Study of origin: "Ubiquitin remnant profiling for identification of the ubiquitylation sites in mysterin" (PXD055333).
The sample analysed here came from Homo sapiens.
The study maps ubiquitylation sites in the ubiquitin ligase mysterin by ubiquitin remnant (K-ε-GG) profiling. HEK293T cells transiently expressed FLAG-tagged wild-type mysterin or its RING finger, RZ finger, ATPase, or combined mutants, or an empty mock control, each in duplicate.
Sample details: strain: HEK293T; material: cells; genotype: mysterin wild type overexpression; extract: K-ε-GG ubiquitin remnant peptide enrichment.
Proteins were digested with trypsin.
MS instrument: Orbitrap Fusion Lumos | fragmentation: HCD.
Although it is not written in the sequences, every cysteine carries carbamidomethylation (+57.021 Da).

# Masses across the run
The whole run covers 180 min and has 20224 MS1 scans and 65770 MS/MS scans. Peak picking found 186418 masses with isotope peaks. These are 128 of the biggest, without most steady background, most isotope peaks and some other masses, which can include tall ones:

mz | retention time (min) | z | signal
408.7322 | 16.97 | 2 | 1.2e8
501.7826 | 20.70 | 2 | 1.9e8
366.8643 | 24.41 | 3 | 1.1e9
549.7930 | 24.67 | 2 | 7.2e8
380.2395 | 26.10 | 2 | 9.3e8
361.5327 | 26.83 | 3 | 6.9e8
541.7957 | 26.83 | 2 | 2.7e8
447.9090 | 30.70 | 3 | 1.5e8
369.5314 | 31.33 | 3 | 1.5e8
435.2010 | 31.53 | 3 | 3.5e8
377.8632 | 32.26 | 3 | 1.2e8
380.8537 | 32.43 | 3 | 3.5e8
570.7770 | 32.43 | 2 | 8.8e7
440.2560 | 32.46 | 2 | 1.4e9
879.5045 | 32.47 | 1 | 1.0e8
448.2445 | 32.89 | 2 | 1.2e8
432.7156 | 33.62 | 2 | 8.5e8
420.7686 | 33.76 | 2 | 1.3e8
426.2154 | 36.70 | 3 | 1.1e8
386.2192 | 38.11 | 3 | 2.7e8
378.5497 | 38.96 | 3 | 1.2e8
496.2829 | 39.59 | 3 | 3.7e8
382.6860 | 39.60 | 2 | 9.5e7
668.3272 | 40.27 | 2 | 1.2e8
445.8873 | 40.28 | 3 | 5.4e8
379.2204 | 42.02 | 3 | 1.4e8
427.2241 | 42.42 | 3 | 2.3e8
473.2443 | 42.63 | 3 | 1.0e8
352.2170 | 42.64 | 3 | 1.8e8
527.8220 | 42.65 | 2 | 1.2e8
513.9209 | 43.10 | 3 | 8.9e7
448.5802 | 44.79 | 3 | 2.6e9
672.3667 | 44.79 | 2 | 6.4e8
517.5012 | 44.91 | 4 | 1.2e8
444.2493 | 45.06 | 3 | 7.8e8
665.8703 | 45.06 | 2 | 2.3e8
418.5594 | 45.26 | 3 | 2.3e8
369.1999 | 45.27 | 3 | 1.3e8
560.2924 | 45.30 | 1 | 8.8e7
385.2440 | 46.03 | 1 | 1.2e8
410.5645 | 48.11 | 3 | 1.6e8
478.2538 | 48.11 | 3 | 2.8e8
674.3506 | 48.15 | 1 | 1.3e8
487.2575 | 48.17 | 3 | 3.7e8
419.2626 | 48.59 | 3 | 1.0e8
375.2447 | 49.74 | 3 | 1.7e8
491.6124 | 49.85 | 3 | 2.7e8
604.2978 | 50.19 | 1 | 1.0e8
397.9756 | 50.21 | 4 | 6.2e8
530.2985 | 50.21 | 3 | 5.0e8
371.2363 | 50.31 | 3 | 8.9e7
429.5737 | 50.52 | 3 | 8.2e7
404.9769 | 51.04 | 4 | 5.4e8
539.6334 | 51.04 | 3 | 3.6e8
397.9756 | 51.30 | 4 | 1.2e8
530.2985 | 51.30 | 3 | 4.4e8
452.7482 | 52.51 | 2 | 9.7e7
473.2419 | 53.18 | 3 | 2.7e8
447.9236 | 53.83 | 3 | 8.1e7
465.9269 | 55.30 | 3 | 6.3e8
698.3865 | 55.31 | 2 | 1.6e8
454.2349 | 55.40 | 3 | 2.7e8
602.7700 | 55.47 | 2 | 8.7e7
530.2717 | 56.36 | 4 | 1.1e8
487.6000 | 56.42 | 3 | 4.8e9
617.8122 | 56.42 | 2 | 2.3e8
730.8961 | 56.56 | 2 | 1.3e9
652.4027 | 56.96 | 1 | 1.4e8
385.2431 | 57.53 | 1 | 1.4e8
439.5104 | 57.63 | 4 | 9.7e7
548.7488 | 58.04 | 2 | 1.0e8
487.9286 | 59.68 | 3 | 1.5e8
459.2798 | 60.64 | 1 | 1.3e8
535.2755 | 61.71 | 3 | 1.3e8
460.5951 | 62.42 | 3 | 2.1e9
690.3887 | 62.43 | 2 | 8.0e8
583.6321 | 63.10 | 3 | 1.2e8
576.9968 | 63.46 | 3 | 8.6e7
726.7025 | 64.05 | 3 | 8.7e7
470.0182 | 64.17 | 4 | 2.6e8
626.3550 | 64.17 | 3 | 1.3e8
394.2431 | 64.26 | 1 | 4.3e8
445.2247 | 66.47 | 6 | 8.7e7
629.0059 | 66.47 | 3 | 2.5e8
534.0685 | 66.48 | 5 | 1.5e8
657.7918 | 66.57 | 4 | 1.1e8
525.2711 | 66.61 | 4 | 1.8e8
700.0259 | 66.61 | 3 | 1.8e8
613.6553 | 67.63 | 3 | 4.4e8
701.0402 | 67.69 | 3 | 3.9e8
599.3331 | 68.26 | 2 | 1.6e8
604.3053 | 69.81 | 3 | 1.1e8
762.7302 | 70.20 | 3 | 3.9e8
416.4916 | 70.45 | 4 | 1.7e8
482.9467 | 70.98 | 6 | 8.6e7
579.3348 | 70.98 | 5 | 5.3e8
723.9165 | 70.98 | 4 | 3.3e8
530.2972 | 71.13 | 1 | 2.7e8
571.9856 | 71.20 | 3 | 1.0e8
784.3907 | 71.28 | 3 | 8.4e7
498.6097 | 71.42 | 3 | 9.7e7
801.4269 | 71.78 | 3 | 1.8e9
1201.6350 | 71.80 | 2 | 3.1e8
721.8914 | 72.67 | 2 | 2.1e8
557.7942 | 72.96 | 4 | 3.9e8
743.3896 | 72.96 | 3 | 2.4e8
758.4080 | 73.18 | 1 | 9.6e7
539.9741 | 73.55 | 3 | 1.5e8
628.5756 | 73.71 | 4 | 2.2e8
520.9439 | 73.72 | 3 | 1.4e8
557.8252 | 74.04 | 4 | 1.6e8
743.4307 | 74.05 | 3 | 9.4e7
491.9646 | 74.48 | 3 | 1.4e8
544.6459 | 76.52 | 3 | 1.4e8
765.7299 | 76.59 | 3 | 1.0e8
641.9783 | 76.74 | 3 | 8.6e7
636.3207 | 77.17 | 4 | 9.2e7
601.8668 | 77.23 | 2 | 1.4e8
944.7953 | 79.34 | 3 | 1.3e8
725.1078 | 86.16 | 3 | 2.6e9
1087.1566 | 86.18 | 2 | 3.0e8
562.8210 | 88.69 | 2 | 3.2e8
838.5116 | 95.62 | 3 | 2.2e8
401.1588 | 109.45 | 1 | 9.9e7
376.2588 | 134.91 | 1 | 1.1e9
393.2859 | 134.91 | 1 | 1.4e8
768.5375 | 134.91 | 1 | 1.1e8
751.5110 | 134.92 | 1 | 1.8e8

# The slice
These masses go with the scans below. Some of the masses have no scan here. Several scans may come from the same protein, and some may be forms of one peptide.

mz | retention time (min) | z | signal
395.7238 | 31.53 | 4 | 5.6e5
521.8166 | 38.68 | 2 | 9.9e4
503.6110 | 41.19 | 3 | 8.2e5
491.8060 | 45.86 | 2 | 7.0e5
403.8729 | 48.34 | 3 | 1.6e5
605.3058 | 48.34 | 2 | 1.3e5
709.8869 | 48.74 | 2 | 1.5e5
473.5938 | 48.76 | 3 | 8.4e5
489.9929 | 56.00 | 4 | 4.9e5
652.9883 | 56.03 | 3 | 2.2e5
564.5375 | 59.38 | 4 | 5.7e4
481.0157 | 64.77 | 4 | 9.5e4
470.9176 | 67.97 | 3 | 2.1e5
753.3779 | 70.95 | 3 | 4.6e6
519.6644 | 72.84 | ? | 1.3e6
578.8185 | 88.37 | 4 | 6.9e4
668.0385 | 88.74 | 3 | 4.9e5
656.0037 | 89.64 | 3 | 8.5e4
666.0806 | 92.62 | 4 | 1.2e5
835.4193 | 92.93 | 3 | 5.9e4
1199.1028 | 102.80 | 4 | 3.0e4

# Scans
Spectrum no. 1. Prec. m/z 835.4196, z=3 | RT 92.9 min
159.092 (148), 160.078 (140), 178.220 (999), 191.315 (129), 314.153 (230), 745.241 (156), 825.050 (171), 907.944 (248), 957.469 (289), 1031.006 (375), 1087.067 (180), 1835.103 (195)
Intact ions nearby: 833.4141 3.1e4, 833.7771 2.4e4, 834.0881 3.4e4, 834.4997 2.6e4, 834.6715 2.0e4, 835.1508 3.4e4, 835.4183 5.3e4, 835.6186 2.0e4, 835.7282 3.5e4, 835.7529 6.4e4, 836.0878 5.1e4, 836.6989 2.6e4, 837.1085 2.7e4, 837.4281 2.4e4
Fragment ions:
- 907.944: y16++
- 957.469: y17++ +V
- 1031.006: y18++ +F
Call: NNSKFVLENQEAPEVGLDNKMK (60%)

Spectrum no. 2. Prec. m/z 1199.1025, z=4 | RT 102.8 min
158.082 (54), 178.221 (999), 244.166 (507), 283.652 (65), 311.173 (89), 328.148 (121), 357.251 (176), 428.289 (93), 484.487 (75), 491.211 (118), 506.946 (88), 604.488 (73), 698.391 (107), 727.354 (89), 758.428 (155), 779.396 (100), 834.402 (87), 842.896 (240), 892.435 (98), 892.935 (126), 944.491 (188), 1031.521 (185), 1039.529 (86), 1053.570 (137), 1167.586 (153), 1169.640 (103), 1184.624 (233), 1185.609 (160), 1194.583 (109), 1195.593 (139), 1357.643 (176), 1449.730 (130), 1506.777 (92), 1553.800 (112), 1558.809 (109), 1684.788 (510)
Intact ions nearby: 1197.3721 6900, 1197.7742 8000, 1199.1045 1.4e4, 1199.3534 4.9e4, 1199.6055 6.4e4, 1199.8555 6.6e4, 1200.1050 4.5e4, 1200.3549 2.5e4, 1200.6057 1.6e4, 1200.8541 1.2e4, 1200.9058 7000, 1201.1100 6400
Fragment ions:
- 244.166: y2+ +PK
- 357.251: y3+ +L
- 428.289: y4+ +A
- 758.428: y7+ +GCL
- 944.491: y9+ +GE
- 1031.521: y10+ +S
- 1194.583: y11+ +Y
- 1357.643: y12+ +Y
- 1684.788: y15+ +PTE
- 842.896: y15++
- 892.435: y16++ +V
- 698.391: b6+
- 1053.570: b9+ +LNQ
- 1184.624: b10+ +M
- 311.173: b3-H2O+
- 1167.586: b10-NH3+
- 892.935: y16++ M+1
- 1195.593: y11+ M+1
Call: ISQIQQLNQMPLYPTEK(gg)IIWDENIVPTEYYSGEGCLALPK (90%)

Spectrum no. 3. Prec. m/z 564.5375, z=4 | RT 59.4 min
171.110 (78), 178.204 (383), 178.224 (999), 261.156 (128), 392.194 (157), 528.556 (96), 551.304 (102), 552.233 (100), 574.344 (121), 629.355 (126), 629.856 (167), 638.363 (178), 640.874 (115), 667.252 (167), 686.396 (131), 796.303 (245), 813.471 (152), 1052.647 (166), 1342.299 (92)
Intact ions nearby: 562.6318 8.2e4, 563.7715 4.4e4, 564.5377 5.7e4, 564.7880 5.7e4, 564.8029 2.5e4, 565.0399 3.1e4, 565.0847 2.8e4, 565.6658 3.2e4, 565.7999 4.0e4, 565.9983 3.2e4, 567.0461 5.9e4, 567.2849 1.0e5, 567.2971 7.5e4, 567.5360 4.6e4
Fragment ions:
- 261.156: y2+ +NK
- 392.194: y3+ +M
- 552.233: y4+ +C
- 667.252: y5+ +D
- 796.303: y6+ +E
- 638.363: b10++
- 629.355: b10-H2O++
- 629.856: b10-NH3++
- 686.396: b11-NH3++
Call: QITK(gg)QVVHLNLAEDCMNK (90%)

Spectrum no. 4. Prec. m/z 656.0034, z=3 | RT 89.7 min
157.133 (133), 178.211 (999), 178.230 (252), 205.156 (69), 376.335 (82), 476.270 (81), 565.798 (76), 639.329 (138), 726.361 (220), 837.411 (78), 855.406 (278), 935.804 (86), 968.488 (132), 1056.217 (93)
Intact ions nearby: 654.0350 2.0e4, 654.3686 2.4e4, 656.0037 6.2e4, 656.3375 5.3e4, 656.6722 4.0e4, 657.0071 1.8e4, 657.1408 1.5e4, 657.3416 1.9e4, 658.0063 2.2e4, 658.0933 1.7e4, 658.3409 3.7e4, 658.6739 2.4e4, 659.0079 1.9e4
Fragment ions:
- 476.270: y4+
- 639.329: y5+ +Y
- 726.361: y6+ +S
- 855.406: y7+ +E
- 968.488: y8+ +L
- 157.133: a2+
Call: AIEK(gg)VDDLLESYMGIR (90%)

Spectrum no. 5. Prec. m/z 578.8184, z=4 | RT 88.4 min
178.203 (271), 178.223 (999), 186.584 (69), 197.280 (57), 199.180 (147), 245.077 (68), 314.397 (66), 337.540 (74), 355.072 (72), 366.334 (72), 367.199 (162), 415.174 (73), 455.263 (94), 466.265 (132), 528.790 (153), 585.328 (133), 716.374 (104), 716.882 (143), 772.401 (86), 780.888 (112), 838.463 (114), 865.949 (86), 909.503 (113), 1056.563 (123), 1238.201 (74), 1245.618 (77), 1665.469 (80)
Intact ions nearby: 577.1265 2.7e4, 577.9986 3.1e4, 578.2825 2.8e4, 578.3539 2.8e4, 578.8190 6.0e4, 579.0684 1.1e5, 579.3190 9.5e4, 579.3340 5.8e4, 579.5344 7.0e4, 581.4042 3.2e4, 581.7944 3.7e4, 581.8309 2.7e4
Fragment ions:
- 838.463: y6+
- 909.503: y7+ +A
- 1056.563: y8+ +F
- 528.790: y8++
- 585.328: y9++ +I
- 716.374: y11++ +DF
- 780.888: y12++ +E
- 865.949: y14++ +GL
- 199.180: a2+
- 716.882: y11++ M+1
Call: LLGGQIGLEDFIFAHVK(gg)GQR (90%)

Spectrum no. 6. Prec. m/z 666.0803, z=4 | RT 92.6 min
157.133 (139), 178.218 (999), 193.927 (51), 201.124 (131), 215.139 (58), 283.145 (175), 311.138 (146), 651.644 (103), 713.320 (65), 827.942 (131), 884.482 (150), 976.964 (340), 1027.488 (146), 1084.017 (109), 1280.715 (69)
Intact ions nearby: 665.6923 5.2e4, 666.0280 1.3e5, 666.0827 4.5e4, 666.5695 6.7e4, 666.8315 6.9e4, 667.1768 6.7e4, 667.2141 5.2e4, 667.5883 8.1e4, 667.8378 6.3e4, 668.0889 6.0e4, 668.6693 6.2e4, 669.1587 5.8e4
Fragment ions:
- 976.964: y16++
- 651.644: y16+++
- 1027.488: y17++ +T
- 157.133: a2+
Call: ALYFITPTSK(gg)SVDCFLHDFASK (50%); else ALYFITPTSKSVDCFLHDFASK(gg) (10%)
These differ only in where the modification sits.

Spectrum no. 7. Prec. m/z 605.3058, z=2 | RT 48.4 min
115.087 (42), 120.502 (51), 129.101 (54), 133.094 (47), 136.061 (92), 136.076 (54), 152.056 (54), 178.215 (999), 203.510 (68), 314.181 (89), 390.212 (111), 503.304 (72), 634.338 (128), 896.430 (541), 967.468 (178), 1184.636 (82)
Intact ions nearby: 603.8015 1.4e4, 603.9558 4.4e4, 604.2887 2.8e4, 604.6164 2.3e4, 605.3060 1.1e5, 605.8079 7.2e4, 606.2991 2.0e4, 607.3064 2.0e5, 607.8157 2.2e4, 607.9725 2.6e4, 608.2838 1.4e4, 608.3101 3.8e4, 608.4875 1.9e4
Fragment ions:
- 390.212: y3+ +SQR
- 634.338: y5+ +MI
- 896.430: y7+ +FD
- 967.468: y8+ +A
- 314.181: b2+ +K(gg)A
Call: K(gg)AFDMISQR (99%)

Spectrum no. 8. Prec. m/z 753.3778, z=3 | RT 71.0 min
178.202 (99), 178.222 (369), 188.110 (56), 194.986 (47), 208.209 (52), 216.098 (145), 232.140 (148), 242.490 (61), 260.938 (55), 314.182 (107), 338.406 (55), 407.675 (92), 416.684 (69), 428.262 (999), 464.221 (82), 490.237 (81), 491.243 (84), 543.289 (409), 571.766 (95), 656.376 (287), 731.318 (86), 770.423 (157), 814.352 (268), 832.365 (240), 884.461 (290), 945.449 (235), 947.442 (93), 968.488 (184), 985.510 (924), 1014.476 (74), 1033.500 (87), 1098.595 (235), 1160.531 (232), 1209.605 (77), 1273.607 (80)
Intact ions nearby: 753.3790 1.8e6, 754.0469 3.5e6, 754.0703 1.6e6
Fragment ions:
- 232.140: y2+ +GR
- 428.262: y4+ +PV
- 543.289: y5+ +D
- 656.376: y6+ +I
- 770.423: y7+ +N
- 884.461: y8+ +N
- 985.510: y9+ +T
- 1098.595: y10+ +I
- 314.182: b2+ +K(gg)A
- 731.318: b6+
- 832.365: b7+ +T
- 416.684: b7++
- 945.449: b8+ +L
- 1160.531: b10+ +SQ
- 968.488: y9-NH3+
- 814.352: b7-H2O+
- 407.675: b7-H2O++
- 464.221: b8-H2O++
- 1014.476: b9-H2O+
- 571.766: b10-H2O++
- 1033.500: b19-H2O++
- 216.098: internal SQ
Call: K(gg)ACADATLSQITNNIDPVGR (99%)

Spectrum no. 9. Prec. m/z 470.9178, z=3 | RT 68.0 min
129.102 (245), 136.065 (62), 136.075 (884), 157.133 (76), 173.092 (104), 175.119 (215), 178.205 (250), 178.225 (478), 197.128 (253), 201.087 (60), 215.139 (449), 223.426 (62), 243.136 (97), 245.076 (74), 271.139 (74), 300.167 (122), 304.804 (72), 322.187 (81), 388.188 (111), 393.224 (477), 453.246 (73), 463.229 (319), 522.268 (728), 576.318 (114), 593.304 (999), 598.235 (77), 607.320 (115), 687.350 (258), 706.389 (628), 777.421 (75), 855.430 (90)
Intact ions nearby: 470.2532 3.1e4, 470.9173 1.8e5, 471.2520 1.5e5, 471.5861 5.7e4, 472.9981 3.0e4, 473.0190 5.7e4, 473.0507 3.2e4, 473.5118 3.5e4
Fragment ions:
- 175.119: y1+ +R
- 322.187: y2+ +F
- 393.224: y3+ +A
- 522.268: y4+ +E
- 593.304: y5+ +A
- 706.389: y6+ +I
- 243.136: b2+ +EL
- 388.188: b3-H2O+
- 687.350: b5-H2O+
- 215.139: a2+
- 173.092: internal AE-CO
- 201.087: internal AE
- 300.167: internal GK(gg)
- 463.229: internal YGK(gg)
- 576.318: internal LYGK(gg)
- 136.075: imm. Y
Call: ELYGK(gg)IAEAFR (99%)

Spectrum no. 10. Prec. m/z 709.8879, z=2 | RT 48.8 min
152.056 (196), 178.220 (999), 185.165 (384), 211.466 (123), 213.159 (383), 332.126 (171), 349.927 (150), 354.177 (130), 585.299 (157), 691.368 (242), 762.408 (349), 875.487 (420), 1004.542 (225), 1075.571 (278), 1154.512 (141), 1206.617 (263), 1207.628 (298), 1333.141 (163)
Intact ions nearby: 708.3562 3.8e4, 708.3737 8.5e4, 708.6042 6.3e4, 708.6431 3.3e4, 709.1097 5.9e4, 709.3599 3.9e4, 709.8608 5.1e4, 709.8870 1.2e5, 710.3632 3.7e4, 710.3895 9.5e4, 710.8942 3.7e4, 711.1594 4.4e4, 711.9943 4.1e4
Fragment ions:
- 691.368: y5+
- 762.408: y6+ +A
- 875.487: y7+ +L
- 1004.542: y8+ +E
- 1075.571: y9+ +A
- 1206.617: y10+ +M
- 213.159: b2+ +VI
- 185.165: a2+
- 332.126: internal MAE
- 1207.628: y10+ M+1
Call: VIMAELATK(gg)NSK (90%); else VIMAELATKNSK(gg) (10%)
These differ only in where the modification sits.

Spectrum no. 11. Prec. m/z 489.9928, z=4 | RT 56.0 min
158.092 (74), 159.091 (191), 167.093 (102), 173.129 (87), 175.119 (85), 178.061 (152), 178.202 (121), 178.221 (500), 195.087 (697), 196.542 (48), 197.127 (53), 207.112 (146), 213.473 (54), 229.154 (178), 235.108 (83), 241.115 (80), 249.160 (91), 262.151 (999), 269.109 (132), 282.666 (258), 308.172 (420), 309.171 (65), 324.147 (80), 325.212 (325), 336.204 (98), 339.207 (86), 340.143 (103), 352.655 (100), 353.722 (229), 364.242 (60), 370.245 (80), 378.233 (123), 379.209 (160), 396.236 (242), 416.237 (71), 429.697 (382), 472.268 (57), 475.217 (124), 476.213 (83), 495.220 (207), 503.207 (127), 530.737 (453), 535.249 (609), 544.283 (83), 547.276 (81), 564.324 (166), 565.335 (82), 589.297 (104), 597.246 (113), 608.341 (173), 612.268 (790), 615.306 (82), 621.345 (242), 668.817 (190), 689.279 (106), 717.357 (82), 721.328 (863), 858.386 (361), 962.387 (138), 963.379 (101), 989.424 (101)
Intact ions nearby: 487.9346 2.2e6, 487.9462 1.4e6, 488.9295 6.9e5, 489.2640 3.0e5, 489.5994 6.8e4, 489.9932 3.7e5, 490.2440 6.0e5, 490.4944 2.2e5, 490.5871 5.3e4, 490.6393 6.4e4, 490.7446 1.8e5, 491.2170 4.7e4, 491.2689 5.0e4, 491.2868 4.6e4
Fragment ions:
- 175.119: y1+ +R
- 262.151: y2+ +S
- 535.249: y5+ +GTD
- 721.328: y6+ +W
- 858.386: y7+ +H
- 429.697: y7++
- 989.424: y8+ +M
- 495.220: y8++
- 530.737: y9++ +A
- 612.268: y10++ +Y
- 195.087: b2+ +GH
- 308.172: b3+ +L
- 379.209: b4+ +A
- 621.345: b5+ +K(gg)
- 158.092: y1-NH3+
- 352.655: y6-NH3++
- 167.093: a2+
- 207.112: internal YA-CO
- 235.108: internal YA
- 269.109: internal MH
- 324.147: internal HW
- 340.143: internal AMH
- 503.207: internal YAMH
- 564.324: internal HLAK(gg)
- 159.091: imm. W
Call: GHLAK(gg)IYAMHWGTDSR (99%)

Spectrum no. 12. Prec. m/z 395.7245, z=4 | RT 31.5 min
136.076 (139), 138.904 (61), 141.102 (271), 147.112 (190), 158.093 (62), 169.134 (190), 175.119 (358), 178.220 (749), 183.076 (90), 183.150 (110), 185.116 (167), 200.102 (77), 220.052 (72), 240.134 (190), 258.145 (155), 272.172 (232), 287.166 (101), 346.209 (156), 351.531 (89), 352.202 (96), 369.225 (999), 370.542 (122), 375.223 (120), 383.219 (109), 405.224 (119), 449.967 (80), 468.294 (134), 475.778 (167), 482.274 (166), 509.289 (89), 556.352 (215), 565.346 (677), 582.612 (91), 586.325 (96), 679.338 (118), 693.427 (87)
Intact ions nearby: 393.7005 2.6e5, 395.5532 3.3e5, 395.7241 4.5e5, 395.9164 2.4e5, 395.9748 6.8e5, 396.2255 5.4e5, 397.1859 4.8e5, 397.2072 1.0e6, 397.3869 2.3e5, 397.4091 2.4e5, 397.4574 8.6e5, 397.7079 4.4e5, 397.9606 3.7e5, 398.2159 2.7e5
Fragment ions:
- 175.119: y1+ +R
- 272.172: y2+ +P
- 369.225: y3+ +P
- 185.116: y3++
- 468.294: y4+ +V
- 565.346: y5+ +P
- 475.778: y9++
- 158.093: y1-NH3+
- 352.202: y3-NH3+
- 240.134: internal EK-H2O
- 258.145: internal EK
Call: K(gg)VCKGAEKPVPPR (55%); else KVCK(gg)GAEKPVPPR (25%); else KVCKGAEK(gg)PVPPR (20%)
These differ only in where the modification sits.

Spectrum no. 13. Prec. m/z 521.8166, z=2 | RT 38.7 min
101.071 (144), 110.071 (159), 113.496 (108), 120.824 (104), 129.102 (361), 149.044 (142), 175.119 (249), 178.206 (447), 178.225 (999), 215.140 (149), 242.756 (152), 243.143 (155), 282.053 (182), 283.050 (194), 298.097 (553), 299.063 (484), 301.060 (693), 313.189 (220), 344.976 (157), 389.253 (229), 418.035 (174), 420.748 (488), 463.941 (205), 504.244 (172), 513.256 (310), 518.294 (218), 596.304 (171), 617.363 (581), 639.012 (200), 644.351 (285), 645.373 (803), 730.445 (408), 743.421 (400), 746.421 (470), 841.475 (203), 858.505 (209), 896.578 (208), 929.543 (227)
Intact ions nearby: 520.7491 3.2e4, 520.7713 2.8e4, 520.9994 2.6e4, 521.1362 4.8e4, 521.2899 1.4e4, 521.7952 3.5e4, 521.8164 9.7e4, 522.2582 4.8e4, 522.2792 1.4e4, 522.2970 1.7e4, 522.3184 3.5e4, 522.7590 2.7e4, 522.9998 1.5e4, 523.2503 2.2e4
Fragment ions:
- 389.253: y2+ +K(gg)K
- 518.294: y3+ +E
- 617.363: y4+ +V
- 730.445: y5+ +L
- 858.505: y6+ +Q
- 929.543: y7+ +A
- 313.189: b3+ +LAQ
- 129.102: y1-H2O+
- 841.475: y6-NH3+
- 420.748: y6-H2O++
- 101.071: imm. Q
Call: LAQLVEK(gg)K (95%)

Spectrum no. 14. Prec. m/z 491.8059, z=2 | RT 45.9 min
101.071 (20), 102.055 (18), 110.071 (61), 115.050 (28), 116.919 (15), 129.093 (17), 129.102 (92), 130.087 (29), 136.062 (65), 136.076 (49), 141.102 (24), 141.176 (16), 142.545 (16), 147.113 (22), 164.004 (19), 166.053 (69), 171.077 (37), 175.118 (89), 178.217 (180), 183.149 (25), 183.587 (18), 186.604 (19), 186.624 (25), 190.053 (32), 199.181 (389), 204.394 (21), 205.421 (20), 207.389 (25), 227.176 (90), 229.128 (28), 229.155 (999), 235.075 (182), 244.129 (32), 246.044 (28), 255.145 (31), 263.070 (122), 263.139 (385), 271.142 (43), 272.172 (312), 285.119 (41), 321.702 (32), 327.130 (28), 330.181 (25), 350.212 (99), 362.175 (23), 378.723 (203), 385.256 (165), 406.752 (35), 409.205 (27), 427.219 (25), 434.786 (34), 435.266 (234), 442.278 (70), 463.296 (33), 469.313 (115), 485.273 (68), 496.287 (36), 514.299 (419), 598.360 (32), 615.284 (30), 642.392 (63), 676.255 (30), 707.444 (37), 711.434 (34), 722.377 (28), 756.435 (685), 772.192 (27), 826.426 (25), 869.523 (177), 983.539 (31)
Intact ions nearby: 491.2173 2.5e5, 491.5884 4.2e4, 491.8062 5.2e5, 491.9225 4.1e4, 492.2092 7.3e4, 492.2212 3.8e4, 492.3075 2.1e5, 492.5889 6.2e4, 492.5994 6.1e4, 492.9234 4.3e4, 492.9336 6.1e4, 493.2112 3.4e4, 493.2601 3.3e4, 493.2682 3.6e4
Fragment ions:
- 175.118: y1+ +R
- 272.172: y2+ +P
- 385.256: y3+ +L
- 514.299: y4+ +E
- 756.435: y5+ +K(gg)
- 378.723: y5++
- 869.523: y6+ +L
- 435.266: y6++
- 227.176: b2+ +LL
- 469.313: b3+ +K(gg)
- 598.360: b4+ +E
- 711.434: b5+ +L
- 255.145: y2-NH3+
- 496.287: y4-H2O+
- 199.181: a2+
- 485.273: internal LK(gg)E
- 102.055: imm. E
Call: LLK(gg)ELPR (99%)

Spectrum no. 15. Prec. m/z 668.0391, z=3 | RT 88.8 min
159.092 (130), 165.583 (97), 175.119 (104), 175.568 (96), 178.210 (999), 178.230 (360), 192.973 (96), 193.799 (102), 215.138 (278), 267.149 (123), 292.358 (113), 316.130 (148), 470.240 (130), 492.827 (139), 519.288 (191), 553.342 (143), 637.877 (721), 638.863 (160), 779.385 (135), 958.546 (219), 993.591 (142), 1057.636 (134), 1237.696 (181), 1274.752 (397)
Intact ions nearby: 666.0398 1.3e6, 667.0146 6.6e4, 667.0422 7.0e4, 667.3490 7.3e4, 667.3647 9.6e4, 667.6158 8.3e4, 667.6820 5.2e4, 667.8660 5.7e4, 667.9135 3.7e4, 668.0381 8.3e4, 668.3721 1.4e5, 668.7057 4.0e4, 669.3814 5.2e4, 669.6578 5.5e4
Fragment ions: none made
Call: no reliable match

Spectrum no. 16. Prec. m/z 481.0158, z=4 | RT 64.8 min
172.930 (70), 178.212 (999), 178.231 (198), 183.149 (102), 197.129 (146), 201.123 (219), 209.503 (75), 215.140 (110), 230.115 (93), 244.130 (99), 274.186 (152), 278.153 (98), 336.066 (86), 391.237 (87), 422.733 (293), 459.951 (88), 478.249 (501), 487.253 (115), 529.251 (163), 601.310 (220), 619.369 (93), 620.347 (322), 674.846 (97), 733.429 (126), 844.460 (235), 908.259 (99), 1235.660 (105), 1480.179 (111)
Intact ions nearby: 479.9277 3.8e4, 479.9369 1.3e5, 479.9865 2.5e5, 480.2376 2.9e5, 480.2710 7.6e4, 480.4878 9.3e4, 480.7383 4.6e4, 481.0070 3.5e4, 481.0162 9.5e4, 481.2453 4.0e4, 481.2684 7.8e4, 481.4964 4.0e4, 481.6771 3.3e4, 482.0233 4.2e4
Fragment ions:
- 278.153: y2+ +MK
- 391.237: y3+ +L
- 620.347: y5+ +TQ
- 733.429: y6+ +L
- 487.253: b5+
- 244.130: b5++
Call: KATEGK(gg)TSLSALTQLMK (80%); else K(gg)ATEGKTSLSALTQLMK (10%)
These differ only in where the modification sits.

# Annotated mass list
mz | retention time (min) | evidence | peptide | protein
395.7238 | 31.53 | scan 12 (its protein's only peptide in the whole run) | K(gg)VCKGAEKPVPPR (site uncertain) | NEMP1 (rests on one peptide)
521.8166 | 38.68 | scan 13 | LAQLVEK(gg)K | STXBP3
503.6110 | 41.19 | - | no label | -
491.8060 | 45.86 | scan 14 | LLK(gg)ELPR | GIPC1
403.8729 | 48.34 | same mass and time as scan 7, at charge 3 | K(gg)AFDMISQR | GIPC1
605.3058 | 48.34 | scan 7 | K(gg)AFDMISQR | GIPC1
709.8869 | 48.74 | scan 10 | VIMAELATK(gg)NSK (site uncertain) | NMNAT1
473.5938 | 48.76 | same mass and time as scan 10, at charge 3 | VIMAELATK(gg)NSK (site uncertain) | NMNAT1
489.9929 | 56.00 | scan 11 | GHLAK(gg)IYAMHWGTDSR | GNB1 (or a close relative)
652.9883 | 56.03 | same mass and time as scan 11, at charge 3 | GHLAK(gg)IYAMHWGTDSR | GNB1 (or a close relative)
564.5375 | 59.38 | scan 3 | QITK(gg)QVVHLNLAEDCMNK | STXBP3
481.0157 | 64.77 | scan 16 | KATEGK(gg)TSLSALTQLMK (site uncertain) | STXBP3
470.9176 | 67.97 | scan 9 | ELYGK(gg)IAEAFR | GIPC1
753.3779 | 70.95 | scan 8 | K(gg)ACADATLSQITNNIDPVGR | GNB1
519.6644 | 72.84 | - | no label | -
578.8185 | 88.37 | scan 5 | LLGGQIGLEDFIFAHVK(gg)GQR | GIPC1
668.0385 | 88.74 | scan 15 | no label | -
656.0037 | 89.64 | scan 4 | AIEK(gg)VDDLLESYMGIR | GIPC1
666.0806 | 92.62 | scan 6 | ALYFITPTSK(gg)SVDCFLHDFASK (uncertain) | STXBP3, if the peptide is right
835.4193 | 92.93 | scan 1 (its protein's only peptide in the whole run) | NNSKFVLENQEAPEVGLDNKMK (uncertain) | SPATA31F3, if the peptide is right (rests on one peptide)
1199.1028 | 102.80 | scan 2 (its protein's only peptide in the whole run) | ISQIQQLNQMPLYPTEK(gg)IIWDENIVPTEYYSGEGCLALPK | AQR (rests on one peptide)

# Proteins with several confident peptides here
- Scans 3, 13 and 16: 3 peptides of Syntaxin-binding protein 3 (STXBP3, O00186). These scans cover residues 207-214, 316-332 and 340-357 of its 592 residues. Scan 6 may belong here too.
- Scans 4, 5, 7, 9 and 14: 5 peptides of PDZ domain-containing protein GIPC1 (GIPC1, O14908). These scans cover residues 81-91, 112-131, 197-203, 216-224 and 264-279 of its 333 residues.
- Scans 8 and 11: 2 peptides of Guanine nucleotide-binding protein G(I)/G(S)/G(T) subunit beta-1 (GNB1, P62873). These scans cover residues 23-42 and 53-68 of its 340 residues. 1 of the peptides could also come from a close relative.